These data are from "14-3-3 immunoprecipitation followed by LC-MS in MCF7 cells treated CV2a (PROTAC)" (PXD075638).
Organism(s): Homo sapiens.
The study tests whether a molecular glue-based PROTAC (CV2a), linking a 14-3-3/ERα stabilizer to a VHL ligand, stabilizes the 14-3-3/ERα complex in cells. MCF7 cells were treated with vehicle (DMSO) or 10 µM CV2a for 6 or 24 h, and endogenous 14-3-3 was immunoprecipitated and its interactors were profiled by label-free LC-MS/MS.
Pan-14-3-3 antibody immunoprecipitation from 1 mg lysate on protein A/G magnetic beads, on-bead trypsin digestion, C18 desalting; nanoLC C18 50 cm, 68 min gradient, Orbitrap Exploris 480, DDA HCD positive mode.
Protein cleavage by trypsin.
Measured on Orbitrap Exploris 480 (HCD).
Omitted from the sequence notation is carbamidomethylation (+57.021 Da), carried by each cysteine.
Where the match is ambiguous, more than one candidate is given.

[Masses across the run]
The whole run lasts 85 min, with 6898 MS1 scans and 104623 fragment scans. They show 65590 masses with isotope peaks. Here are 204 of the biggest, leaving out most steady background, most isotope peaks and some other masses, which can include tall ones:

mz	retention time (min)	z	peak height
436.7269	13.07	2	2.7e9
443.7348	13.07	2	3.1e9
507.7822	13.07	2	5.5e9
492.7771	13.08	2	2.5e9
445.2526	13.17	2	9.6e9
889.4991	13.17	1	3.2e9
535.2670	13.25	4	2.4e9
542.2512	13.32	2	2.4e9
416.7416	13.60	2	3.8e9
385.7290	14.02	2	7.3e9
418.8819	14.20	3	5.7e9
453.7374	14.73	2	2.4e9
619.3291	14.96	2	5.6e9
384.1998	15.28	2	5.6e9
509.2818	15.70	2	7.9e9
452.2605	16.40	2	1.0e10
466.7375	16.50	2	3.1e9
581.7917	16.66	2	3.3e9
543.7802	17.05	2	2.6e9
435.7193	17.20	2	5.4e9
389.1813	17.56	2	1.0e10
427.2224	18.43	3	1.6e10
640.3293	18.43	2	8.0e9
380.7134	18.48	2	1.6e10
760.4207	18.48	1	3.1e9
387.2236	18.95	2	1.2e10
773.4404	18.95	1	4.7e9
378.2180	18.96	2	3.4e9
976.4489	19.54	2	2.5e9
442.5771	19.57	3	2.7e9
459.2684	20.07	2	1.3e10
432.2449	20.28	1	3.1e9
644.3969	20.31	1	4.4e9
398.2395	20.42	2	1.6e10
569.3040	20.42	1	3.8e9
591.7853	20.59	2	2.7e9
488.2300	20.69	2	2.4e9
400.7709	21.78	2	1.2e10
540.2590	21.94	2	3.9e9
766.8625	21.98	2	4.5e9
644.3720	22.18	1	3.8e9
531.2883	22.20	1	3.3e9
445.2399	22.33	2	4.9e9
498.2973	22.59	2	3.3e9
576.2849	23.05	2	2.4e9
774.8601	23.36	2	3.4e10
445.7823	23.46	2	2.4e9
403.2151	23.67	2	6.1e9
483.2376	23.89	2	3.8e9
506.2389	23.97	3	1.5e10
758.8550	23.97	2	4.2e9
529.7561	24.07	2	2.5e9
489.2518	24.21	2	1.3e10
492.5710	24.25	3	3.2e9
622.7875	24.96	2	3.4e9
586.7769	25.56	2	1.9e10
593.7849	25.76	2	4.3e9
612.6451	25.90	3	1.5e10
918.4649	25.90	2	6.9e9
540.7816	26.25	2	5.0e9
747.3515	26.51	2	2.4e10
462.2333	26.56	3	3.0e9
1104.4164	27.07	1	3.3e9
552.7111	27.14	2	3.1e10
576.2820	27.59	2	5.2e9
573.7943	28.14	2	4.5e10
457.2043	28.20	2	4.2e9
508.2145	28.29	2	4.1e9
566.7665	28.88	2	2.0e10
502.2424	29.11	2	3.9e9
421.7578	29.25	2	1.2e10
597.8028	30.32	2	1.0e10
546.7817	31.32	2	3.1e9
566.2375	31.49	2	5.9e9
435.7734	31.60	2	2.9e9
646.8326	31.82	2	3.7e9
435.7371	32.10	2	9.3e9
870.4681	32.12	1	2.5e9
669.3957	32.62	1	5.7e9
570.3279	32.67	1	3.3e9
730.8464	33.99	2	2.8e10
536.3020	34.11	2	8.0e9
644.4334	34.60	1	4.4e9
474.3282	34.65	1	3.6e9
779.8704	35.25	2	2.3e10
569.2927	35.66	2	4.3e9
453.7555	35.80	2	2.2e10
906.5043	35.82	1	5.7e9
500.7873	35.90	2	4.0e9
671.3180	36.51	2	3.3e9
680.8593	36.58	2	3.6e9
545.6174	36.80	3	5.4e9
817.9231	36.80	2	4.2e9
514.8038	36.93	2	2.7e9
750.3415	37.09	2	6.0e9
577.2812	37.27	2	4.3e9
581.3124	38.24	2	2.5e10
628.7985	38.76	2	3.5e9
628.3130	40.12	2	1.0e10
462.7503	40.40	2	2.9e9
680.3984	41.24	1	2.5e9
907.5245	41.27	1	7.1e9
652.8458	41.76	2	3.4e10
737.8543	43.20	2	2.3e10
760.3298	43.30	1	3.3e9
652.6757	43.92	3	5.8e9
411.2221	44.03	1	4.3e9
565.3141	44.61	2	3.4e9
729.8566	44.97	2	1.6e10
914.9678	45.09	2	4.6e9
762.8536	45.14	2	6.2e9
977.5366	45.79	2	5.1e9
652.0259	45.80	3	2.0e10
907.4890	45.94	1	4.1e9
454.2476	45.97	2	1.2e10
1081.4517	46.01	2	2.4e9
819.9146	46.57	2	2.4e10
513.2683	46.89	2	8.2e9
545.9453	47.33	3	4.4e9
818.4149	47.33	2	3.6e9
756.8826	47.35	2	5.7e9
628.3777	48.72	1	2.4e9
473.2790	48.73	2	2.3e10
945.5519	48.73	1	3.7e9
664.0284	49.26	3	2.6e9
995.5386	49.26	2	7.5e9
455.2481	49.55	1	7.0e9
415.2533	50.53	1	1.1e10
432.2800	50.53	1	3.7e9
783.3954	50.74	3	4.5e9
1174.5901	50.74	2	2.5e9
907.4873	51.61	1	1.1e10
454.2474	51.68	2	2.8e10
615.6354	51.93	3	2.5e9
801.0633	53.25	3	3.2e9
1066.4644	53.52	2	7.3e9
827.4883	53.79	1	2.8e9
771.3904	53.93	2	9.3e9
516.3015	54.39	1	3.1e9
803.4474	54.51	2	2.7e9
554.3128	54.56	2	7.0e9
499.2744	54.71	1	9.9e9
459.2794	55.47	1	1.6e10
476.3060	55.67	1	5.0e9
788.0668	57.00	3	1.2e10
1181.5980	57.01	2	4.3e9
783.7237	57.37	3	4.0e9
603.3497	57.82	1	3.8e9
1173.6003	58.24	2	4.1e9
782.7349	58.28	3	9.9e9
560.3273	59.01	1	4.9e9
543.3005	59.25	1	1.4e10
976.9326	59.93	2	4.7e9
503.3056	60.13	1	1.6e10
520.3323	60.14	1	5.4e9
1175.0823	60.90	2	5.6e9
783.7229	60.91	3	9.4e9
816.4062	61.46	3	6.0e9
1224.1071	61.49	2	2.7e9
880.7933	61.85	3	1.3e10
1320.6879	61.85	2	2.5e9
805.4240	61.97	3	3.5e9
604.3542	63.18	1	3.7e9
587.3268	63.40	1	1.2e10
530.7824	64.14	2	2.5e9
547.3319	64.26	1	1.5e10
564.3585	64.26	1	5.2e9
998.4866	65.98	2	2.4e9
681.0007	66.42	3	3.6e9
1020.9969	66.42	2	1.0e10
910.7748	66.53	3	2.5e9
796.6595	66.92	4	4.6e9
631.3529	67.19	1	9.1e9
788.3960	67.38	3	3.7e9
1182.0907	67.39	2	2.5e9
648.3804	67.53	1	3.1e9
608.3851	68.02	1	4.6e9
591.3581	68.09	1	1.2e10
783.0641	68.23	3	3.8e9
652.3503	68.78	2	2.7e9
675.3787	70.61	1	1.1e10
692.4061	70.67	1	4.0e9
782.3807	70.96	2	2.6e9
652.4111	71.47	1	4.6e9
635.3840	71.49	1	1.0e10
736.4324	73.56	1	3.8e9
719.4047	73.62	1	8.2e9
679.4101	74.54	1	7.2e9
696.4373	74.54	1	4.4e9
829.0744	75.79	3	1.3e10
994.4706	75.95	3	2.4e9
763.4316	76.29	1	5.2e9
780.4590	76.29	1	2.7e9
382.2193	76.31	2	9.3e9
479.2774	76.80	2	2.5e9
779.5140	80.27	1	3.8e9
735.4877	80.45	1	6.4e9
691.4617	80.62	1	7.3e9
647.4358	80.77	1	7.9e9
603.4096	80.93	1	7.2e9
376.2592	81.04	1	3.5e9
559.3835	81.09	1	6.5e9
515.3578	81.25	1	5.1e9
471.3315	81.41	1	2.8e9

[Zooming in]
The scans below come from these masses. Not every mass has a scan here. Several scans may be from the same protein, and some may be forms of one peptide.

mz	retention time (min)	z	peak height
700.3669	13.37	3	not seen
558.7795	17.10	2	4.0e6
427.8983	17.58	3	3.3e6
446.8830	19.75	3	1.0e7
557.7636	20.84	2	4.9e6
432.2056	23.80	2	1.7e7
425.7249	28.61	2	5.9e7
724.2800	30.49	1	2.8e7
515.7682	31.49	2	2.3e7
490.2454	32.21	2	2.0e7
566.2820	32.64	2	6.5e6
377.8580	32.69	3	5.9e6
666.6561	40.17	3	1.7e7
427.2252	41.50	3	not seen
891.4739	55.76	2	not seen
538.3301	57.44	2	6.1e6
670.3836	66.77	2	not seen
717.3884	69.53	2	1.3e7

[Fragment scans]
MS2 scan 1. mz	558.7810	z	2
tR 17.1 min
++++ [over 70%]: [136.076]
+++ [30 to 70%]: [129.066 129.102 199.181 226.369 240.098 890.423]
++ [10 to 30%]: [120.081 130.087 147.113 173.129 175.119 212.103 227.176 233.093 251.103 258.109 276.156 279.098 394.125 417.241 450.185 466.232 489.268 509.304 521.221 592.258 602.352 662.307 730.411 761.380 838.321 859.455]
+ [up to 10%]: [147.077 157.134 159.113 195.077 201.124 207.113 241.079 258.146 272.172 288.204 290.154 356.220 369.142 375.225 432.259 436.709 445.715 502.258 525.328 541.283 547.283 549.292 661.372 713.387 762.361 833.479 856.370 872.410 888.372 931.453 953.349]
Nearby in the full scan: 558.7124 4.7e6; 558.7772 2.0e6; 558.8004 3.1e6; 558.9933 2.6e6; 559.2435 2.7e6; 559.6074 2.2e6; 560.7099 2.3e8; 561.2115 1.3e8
Assigned peaks:
  147.11 y(1) +K
  276.16 y(2) +E
  375.23 y(3) +V
  489.27 y(4) +N
  602.35 y(5) +L
  730.41 y(6) +Q
  859.46 y(7) +E
  258.11 b(2) +EQ
  129.10 y(1)-H2O
  130.09 y(1)-NH3
  258.15 y(2)-H2O
  713.39 y(6)-NH3
  240.10 b(2)-H2O
  369.14 b(3)-H2O
Best match: EQEQLNVEK
Probability: 99%
From: Thyroid receptor-interacting protein 11 (TRIP11, Q15643)

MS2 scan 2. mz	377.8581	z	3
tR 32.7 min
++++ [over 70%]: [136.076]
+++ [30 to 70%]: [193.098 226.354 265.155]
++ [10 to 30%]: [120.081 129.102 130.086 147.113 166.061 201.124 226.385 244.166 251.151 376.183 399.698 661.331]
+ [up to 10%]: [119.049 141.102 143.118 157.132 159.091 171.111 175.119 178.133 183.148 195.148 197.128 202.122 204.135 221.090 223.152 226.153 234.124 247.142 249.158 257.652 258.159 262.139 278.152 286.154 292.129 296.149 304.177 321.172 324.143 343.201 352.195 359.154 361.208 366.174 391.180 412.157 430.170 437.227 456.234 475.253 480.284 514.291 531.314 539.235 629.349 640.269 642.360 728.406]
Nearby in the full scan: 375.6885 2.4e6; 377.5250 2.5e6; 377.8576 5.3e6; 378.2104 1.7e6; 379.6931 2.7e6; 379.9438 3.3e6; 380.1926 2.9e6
Assigned peaks:
  147.11 y(1) +K
  262.14 y(2) +D
  376.18 y(3) +N
  475.25 y(4) +V
  661.33 y(5) +W
  399.70 y(6)++ +H
  456.23 y(7)++ +L
  221.09 b(2) +GY
  129.10 y(1)-H2O
  130.09 y(1)-NH3
  359.15 y(3)-NH3
  391.18 y(6)-NH3++
  193.10 a(2)
  251.15 internal-LH
  258.16 internal-WV-CO
  286.15 internal-WV
  296.15 internal-HW-CO
  324.14 internal-HW
  437.23 internal-LHW
  136.08 imm. Y
  159.09 imm. W
Best match: GYLHWVNDK
Probability: 99%
From: Phosphatidate phosphatase LPIN2 (LPIN2, Q92539)

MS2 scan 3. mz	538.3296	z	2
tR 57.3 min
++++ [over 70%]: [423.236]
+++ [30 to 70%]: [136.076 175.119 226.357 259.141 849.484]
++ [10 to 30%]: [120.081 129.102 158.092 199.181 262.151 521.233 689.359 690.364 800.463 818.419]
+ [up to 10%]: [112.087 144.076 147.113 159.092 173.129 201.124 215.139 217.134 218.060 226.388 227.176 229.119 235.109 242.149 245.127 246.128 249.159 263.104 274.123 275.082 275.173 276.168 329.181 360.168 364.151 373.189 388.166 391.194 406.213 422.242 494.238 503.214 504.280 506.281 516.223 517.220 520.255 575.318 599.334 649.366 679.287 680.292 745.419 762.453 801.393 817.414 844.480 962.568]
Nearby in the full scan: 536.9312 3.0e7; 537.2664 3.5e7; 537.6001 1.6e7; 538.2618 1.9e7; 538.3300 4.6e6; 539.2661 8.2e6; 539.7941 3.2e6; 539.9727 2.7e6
Assigned peaks:
  147.11 y(1) +K
  275.17 y(2) +Q
  422.24 y(3) +F
  649.37 y(5) +QV
  762.45 y(6) +L
  849.48 y(7) +S
  962.57 y(8) +L
  227.18 b(2) +IL
  129.10 y(1)-H2O
  504.28 y(4)-NH3
  745.42 y(6)-NH3
  199.18 a(2)
  120.08 imm. F
Best match: ILSLQVFQK
Probability: 99%
From: Phosphatidate phosphatase LPIN2 (LPIN2, Q92539)

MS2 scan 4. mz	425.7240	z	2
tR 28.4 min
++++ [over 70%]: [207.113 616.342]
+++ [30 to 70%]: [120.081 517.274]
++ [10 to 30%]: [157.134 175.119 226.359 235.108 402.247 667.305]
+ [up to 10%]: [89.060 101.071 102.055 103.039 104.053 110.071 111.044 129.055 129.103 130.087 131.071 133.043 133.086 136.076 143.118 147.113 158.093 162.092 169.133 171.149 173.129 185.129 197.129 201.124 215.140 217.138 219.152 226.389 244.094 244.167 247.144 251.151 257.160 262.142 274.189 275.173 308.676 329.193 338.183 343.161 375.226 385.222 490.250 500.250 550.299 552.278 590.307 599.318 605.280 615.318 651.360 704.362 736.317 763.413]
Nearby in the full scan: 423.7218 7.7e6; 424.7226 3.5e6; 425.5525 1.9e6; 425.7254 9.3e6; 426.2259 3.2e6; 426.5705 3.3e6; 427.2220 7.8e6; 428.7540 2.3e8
Assigned peaks:
  175.12 y(1) +R
  274.19 y(2) +V
  402.25 y(3) +Q
  517.27 y(4) +D
  616.34 y(5) +V
  308.68 y(5)++
  763.41 y(6) +F
  235.11 b(2) +SF
  158.09 y(1)-NH3
  257.16 y(2)-NH3
  385.22 y(3)-NH3
  500.25 y(4)-NH3
  599.32 y(5)-NH3
  207.11 a(2)
  219.15 internal-FV-CO
  244.09 internal-DQ
  247.14 internal-FV
  343.16 internal-VDQ
  101.07 imm. Q
  120.08 imm. F
Best match: SFVDQVR
Probability: 99%
From: Serine/threonine-protein kinase WNK1 (WNK1, Q9H4A3)

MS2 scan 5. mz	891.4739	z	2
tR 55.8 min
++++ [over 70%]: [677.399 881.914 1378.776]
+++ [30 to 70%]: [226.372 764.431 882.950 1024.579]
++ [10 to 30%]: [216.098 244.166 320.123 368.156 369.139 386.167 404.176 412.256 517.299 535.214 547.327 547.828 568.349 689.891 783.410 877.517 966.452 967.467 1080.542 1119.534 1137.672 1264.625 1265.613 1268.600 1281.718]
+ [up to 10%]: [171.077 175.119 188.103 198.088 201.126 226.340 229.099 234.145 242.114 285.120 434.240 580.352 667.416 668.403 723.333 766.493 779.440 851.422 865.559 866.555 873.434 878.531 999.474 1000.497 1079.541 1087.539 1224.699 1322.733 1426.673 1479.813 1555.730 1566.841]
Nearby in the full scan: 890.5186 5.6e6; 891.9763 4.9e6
Assigned peaks:
  244.17 y(2) +PK
  412.26 y(4) +PA
  580.35 y(6) +PA
  677.40 y(7) +P
  764.43 y(8) +S
  877.52 y(9) +L
  1024.58 y(10) +F
  1137.67 y(11) +L
  1224.70 y(12) +S
  1281.72 y(13) +G
  1378.78 y(14) +P
  689.89 y(14)++
  1479.81 y(15) +T
  1566.84 y(16) +S
  216.10 b(2) +QS
  404.18 b(4) +ST
  198.09 b(2)-H2O
  285.12 b(3)-H2O
  386.17 b(4)-H2O
  1087.54 b(11)-H2O
  188.10 a(2)
  242.11 internal-PGS
  434.24 internal-PPAPA
Best match: QSSTPGSLFLSPPAPAPK
Probability: 99%
From: Serine/threonine-protein kinase WNK1 (WNK1, Q9H4A3)

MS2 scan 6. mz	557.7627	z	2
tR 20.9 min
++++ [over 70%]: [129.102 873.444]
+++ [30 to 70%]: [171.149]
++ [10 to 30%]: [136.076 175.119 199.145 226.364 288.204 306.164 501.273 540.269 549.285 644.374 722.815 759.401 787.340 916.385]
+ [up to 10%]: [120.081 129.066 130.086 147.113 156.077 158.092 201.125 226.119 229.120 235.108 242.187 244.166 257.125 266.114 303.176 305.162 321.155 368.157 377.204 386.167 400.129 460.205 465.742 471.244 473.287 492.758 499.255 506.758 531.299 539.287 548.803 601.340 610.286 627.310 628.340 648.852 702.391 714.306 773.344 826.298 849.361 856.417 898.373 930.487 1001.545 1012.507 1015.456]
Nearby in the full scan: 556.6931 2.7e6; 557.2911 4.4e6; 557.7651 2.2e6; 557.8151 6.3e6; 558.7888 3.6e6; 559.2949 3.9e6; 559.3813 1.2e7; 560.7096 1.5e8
Assigned peaks:
  156.08 y(1) +H
  257.13 y(2) +T
  386.17 y(3) +E
  499.26 y(4) +L
  627.31 y(5) +Q
  787.34 y(6) +C
  916.39 y(7) +E
  1015.46 y(8) +V
  199.15 b(2) +VV
  368.16 y(3)-H2O
  610.29 y(5)-NH3
  898.37 y(7)-H2O
  171.15 a(2)
Best match: VVECQLETH
Probability: 99%
From: Serine/threonine-protein kinase WNK1 (WNK1, Q9H4A3)

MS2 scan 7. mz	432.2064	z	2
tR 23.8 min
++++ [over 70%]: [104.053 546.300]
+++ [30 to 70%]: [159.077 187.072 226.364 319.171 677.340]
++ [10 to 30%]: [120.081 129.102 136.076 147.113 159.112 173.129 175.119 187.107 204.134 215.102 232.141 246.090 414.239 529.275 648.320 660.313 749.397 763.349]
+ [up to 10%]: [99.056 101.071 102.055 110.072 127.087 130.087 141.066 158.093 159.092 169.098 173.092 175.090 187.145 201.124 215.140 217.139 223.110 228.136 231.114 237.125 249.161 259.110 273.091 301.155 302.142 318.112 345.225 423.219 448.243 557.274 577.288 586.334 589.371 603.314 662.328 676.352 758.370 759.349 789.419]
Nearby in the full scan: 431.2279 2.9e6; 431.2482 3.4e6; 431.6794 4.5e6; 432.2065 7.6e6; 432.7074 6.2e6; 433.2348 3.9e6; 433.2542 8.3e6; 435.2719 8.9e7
Assigned peaks:
  175.12 y(1) +R
  232.14 y(2) +G
  319.17 y(3) +S
  546.30 y(5) +NL
  677.34 y(6) +M
  187.07 b(2) +DA
  318.11 b(3) +M
  158.09 y(1)-NH3
  529.28 y(5)-NH3
  660.31 y(6)-NH3
  159.08 a(2)
  173.13 internal-LS-CO
  201.12 internal-LS
  228.14 internal-NL
  246.09 internal-MN
  104.05 imm. M
Best match: DAMNLSGR
Probability: 70%
From: Serine/threonine-protein kinase WNK1 (WNK1, Q9H4A3), if the peptide is right

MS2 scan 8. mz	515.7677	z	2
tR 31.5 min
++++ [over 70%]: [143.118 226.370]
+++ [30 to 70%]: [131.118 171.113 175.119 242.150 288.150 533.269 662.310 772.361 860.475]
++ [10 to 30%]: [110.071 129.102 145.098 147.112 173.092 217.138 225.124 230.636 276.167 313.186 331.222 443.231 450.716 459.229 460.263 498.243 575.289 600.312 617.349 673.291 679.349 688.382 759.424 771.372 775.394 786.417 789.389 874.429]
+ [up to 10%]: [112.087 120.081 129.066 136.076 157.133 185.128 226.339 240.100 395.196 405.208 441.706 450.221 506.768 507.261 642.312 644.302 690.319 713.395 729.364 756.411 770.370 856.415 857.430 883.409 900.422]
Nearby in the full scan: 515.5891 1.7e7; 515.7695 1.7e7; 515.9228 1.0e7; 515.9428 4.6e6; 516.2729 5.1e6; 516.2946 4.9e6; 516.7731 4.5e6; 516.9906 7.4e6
Assigned peaks:
  175.12 y(1) +R
  331.22 y(2) +R
  460.26 y(3) +E
  789.39 y(6) +AEE
  395.20 y(6)++
  242.15 b(2) +QL
  313.19 b(3) +A
  856.42 b(7)
  771.37 y(6)-H2O
  772.36 y(6)-NH3
  225.12 b(2)-NH3
  506.77 precursor-H2O++
  112.09 imm. R-NH3
Best match: QLAEEERR
Probability: 70%
Looks chimeric with: LAQAEEQLEQETR [z=3] - b(2) 185.13, y(2) 276.17, y(3) 405.21, y(4) 533.27, b(6) 642.31, y(5) 662.31, b(7) 770.37, y(6) 775.39

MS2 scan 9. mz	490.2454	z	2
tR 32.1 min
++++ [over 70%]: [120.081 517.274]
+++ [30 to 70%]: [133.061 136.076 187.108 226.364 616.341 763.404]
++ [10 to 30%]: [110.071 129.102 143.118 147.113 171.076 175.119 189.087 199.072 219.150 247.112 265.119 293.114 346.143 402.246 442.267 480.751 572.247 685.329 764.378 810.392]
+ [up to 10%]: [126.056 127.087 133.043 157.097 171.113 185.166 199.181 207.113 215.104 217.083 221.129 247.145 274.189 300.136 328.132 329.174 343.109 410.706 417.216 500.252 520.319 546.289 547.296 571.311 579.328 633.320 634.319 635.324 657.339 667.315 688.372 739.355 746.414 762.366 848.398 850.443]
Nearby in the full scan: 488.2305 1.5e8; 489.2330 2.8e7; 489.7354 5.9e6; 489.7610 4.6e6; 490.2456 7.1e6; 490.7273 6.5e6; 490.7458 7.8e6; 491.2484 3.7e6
Relative to scan 4, this peptide measures about 129.04 Da heavier. Recurring here: scan 4's y(1), y(2), y(3), y(4), y(5) and y(6).
Assigned peaks:
  175.12 y(1) +R
  274.19 y(2) +V
  402.25 y(3) +Q
  517.27 y(4) +D
  616.34 y(5) +V
  763.40 y(6) +F
  850.44 y(7) +S
  217.08 b(2) +ES
  500.25 y(4)-NH3
  417.22 y(7)-NH3++
  199.07 b(2)-H2O
  346.14 b(3)-H2O
  189.09 a(2)
  120.08 imm. F
Best match: ESFVDQVR
Probability: 99%
From: Serine/threonine-protein kinase WNK1 (WNK1, Q9H4A3)

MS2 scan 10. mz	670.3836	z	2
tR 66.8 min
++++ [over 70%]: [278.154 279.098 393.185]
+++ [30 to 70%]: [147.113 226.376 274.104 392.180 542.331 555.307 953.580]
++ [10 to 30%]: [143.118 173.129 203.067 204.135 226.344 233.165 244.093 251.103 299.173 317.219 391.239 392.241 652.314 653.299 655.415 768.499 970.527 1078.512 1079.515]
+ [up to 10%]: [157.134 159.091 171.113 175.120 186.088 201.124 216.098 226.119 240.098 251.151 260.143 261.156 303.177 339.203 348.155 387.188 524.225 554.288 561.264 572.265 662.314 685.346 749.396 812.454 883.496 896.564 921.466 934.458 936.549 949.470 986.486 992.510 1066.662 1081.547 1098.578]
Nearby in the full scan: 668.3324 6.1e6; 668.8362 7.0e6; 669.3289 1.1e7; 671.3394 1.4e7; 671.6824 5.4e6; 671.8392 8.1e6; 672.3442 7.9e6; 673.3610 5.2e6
Assigned peaks:
  147.11 y(1) +K
  204.14 y(2) +G
  317.22 y(3) +L
  542.33 y(5) +PQ
  655.42 y(6) +L
  768.50 y(7) +I
  896.56 y(8) +Q
  953.58 y(9) +G
  1066.66 y(10) +L
  203.07 b(2) +SD
  274.10 b(3) +A
  387.19 b(4) +L
  572.27 b(6) +GQ
  685.35 b(7) +I
  936.55 y(9)-NH3
  299.17 internal-LGQ
  339.20 internal-LPQ
Best match: SDALGQILPQLGK
Probability: 99%
From: Phosphatidate phosphatase LPIN2 (LPIN2, Q92539)

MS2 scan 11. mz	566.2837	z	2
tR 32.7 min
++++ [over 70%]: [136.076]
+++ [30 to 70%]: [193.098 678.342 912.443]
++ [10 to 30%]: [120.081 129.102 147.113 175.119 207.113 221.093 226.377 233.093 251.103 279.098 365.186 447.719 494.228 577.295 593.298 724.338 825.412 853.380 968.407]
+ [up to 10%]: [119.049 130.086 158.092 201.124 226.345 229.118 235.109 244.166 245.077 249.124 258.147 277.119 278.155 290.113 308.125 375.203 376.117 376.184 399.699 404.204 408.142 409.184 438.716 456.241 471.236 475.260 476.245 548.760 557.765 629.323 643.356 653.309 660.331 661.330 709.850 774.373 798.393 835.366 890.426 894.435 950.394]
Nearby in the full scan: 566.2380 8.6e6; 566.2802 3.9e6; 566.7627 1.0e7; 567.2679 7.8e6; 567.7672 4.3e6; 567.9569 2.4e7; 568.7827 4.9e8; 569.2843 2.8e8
The same neutral mass as scan 2, at another charge and at about the same time. Recurring here: that scan's b(2), y(1), y(3), y(5), y(6)++ and y(7)++.
Assigned peaks:
  147.11 y(1) +K
  376.18 y(3) +ND
  661.33 y(5) +WV
  798.39 y(6) +H
  399.70 y(6)++
  456.24 y(7)++ +L
  221.09 b(2) +GY
  471.24 b(4) +LH
  129.10 y(1)-H2O
  130.09 y(1)-NH3
  193.10 a(2)
  557.77 precursor-NH3++
  136.08 imm. Y
Best match: GYLHWVNDK
Probability: 99%
From: Phosphatidate phosphatase LPIN2 (LPIN2, Q92539)
Looks chimeric with: YDEMVESMK [z=2] - y(2) 278.16, b(2) 279.10, y(3) 365.19, b(3) 408.14, y(4) 494.23, y(5) 593.30, y(6) 724.34, y(7) 853.38, y(8) 968.41

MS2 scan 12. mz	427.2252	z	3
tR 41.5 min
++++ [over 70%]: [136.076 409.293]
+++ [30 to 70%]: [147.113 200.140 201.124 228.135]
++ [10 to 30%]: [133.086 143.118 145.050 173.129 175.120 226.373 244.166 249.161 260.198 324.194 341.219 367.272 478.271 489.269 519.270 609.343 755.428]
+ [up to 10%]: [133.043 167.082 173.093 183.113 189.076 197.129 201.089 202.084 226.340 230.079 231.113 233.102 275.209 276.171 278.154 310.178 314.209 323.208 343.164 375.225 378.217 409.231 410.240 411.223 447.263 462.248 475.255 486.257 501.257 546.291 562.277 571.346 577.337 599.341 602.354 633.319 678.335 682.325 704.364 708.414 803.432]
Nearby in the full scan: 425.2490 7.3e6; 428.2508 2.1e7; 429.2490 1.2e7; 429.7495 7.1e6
Assigned peaks:
  147.11 y(1) +K
  260.20 y(2) +I
  375.23 y(3) +D
  489.27 y(4) +N
  602.35 y(5) +L
  276.17 b(2) +FK
  678.34 b(5) +IEC
  133.04 imm. C(cam)
Best match: FKIECLNDIK
Probability: 90%
From: Phosphatidate phosphatase LPIN2 (LPIN2, Q92539)
Looks chimeric with: KLDELYGTWR [z=3] - y(1) 175.12, y(3) 462.25, b(4) 486.26, y(4) 519.27, b(5) 599.34

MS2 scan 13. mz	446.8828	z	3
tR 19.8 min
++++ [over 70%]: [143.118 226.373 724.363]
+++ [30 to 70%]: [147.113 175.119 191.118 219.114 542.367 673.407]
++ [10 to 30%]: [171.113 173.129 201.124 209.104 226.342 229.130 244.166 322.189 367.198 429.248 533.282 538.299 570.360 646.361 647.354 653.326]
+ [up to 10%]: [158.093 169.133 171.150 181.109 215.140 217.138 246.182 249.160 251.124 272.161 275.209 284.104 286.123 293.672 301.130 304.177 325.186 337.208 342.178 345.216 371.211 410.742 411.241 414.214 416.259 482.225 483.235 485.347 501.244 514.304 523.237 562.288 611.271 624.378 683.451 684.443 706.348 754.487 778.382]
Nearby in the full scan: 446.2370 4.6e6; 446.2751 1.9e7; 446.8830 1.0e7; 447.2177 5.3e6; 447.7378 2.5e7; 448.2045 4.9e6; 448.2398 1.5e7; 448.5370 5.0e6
Assigned peaks:
  147.11 y(1) +K
  367.20 y(3) +GY
  482.23 y(4) +N(deam)
  611.27 y(5) +E
  414.21 b(3) +LYH
  501.24 b(4) +S
  251.12 b(4)++
  523.24 y(9)-NH3++
  483.24 b(4)-H2O
  249.16 a(2)
Best match: LYHSINEN(deam)GYK
Probability: 75%
From: Phosphatidate phosphatase LPIN2 (LPIN2, Q92539), if the peptide is right

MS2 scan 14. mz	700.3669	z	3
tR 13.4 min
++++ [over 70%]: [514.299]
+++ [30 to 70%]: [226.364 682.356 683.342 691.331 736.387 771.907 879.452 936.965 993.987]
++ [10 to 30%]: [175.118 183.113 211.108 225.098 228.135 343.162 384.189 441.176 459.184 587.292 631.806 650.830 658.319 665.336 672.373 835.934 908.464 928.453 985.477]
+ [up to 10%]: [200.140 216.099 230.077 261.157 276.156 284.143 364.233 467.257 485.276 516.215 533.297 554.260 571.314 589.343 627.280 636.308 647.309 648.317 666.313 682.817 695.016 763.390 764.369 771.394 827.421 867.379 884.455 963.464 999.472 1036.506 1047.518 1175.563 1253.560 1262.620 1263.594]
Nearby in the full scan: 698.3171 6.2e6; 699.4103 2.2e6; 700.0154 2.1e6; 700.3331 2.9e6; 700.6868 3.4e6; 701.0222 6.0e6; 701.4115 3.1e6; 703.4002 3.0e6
Assigned peaks:
  175.12 y(1) +R
  736.39 y(13)++
  771.91 y(14)++ +A
  835.93 y(15)++ +Q
  879.45 y(16)++ +S
  936.97 y(17)++ +D
  928.45 y(8)-H2O
  763.39 y(14)-NH3++
  827.42 y(15)-NH3++
Best match: ILDSQAGQIRAQAVQESER
Probability: 90%
From: Pleckstrin homology-like domain family B member 1 (PHLDB1, Q86UU1)

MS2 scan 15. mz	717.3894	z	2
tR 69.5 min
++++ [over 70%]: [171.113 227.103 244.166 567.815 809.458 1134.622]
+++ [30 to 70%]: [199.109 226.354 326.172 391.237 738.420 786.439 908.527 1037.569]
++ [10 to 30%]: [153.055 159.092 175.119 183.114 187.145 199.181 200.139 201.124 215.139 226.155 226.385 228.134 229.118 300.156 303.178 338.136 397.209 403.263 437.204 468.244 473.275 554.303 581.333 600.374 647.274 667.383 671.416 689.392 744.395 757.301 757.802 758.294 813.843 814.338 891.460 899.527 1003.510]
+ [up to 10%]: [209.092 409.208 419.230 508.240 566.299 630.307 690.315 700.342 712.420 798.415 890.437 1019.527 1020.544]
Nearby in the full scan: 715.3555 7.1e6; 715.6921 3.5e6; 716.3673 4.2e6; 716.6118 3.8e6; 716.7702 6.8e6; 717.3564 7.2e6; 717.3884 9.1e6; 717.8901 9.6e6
Assigned peaks:
  244.17 y(2) +PK
  391.24 y(3) +F
  554.30 y(4) +Y
  667.38 y(5) +L
  738.42 y(6) +A
  809.46 y(7) +A
  908.53 y(8) +V
  1037.57 y(9) +E
  1134.62 y(10) +P
  567.82 y(10)++
  171.11 b(2) +GL
  300.16 b(3) +E
  397.21 b(4) +P
  226.16 y(2)-H2O
  1020.54 y(9)-NH3
  508.24 b(5)-H2O
  199.11 internal-EP-CO
  201.12 internal-EV-CO
  209.09 internal-EP-H2O
  227.10 internal-EP
  229.12 internal-EV
  326.17 internal-PEV
  419.23 internal-AALY
  468.24 internal-PEVAA
  581.33 internal-PEVAAL
Best match: GLEPEVAALYFPK
Probability: 99%
From: Phosphatidate phosphatase LPIN2 (LPIN2, Q92539)

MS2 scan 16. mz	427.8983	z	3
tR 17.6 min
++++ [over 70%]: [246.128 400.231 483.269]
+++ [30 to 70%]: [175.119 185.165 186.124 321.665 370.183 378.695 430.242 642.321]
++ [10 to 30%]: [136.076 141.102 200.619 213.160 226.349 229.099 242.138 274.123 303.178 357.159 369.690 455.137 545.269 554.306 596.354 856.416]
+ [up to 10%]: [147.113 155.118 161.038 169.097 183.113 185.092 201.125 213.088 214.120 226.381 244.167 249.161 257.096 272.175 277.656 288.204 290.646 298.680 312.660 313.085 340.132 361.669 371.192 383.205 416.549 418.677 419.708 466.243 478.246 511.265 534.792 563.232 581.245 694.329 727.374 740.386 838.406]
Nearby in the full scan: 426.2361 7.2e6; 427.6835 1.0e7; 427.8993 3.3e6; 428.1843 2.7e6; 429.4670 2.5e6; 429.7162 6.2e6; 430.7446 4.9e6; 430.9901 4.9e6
Assigned peaks:
  147.11 y(1) +K
  727.37 y(6)
  856.42 y(7) +E
  478.25 y(8)++ +V
  534.79 y(9)++ +L
  214.12 b(2) +NV
  838.41 y(7)-H2O
  419.71 y(7)-H2O++
  186.12 a(2)
Best match: NVLVESEHQVK
Probability: 90%
From: Tyrosine-protein kinase JAK1 (JAK1, P23458)

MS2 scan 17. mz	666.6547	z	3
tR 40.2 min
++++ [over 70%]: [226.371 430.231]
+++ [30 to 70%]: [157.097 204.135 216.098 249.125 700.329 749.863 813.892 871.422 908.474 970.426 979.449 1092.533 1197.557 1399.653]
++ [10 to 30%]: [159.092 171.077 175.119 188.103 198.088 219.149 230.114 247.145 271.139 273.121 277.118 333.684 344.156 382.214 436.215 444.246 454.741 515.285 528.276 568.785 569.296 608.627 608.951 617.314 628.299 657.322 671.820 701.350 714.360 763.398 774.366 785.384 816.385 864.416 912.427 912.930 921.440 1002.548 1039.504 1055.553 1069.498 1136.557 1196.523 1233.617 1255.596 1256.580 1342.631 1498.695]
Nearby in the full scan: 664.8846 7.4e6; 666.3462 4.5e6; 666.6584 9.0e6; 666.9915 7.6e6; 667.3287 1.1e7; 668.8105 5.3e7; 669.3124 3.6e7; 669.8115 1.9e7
Assigned peaks:
  204.14 y(2) +GK
  430.23 y(4) +PE
  816.39 y(7) +DRD
  979.45 y(8) +Y
  1092.53 y(9) +I
  1255.60 y(10) +Y
  628.30 y(10)++
  1342.63 y(11) +S
  671.82 y(11)++
  1399.65 y(12) +G
  700.33 y(12)++
  749.86 y(13)++ +V
  785.38 y(14)++ +A
  813.89 y(15)++ +G
  864.42 y(16)++ +T
  921.44 y(17)++ +N
  157.10 b(2) +GV
  271.14 b(3) +N
  912.43 y(17)-H2O++
  912.93 y(17)-NH3++
  188.10 internal-NT-CO
  198.09 internal-NT-H2O
  216.10 internal-NT
  230.11 internal-TGA
  273.12 internal-NTG
  344.16 internal-NTGA
Best match: GVNTGAVGSYIYDRDPEGK
Probability: 99%
From: Cysteine-rich protein 2 (CRIP2, P52943)
Looks chimeric with: VFQPPPPPPPAPSGDAPAEK [z=3] - b(2) 247.15, y(4) 444.25, y(5) 515.29, y(8) 774.37, y(9) 871.42, y(11) 1039.50, y(12) 1136.56, y(13) 1233.62

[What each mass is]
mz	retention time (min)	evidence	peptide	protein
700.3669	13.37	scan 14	ILDSQAGQIRAQAVQESER	PHLDB1
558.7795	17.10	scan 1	EQEQLNVEK	TRIP11
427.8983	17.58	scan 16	NVLVESEHQVK	JAK1
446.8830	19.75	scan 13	LYHSINEN(deam)GYK (uncertain)	LPIN2, if the peptide is right
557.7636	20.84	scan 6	VVECQLETH	WNK1
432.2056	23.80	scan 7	DAMNLSGR (uncertain)	WNK1, if the peptide is right
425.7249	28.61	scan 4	SFVDQVR	WNK1
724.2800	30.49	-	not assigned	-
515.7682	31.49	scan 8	QLAEEERR (uncertain)	-
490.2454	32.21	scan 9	ESFVDQVR	WNK1
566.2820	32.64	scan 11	GYLHWVNDK	LPIN2
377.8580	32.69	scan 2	GYLHWVNDK	LPIN2
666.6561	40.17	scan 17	GVNTGAVGSYIYDRDPEGK	CRIP2
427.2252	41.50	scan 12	FKIECLNDIK	LPIN2
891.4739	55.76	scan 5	QSSTPGSLFLSPPAPAPK	WNK1
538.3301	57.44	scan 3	ILSLQVFQK	LPIN2
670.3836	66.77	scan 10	SDALGQILPQLGK	LPIN2
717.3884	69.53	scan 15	GLEPEVAALYFPK	LPIN2

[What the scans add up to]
- Scans 2, 3, 10, 11, 12 and 15: 5 peptides of Phosphatidate phosphatase LPIN2 (LPIN2, Q92539). These scans cover residues 410-422, 528-536, 697-709, 746-754 and 786-795 of its 896 residues. Scan 13 may belong here too.
- Scans 4, 5, 6 and 9: 4 peptides of Serine/threonine-protein kinase WNK1 (WNK1, Q9H4A3). These scans cover residues 9-26, 1132-1140 and 1175-1182 of its 2382 residues. Scan 7 may belong here too.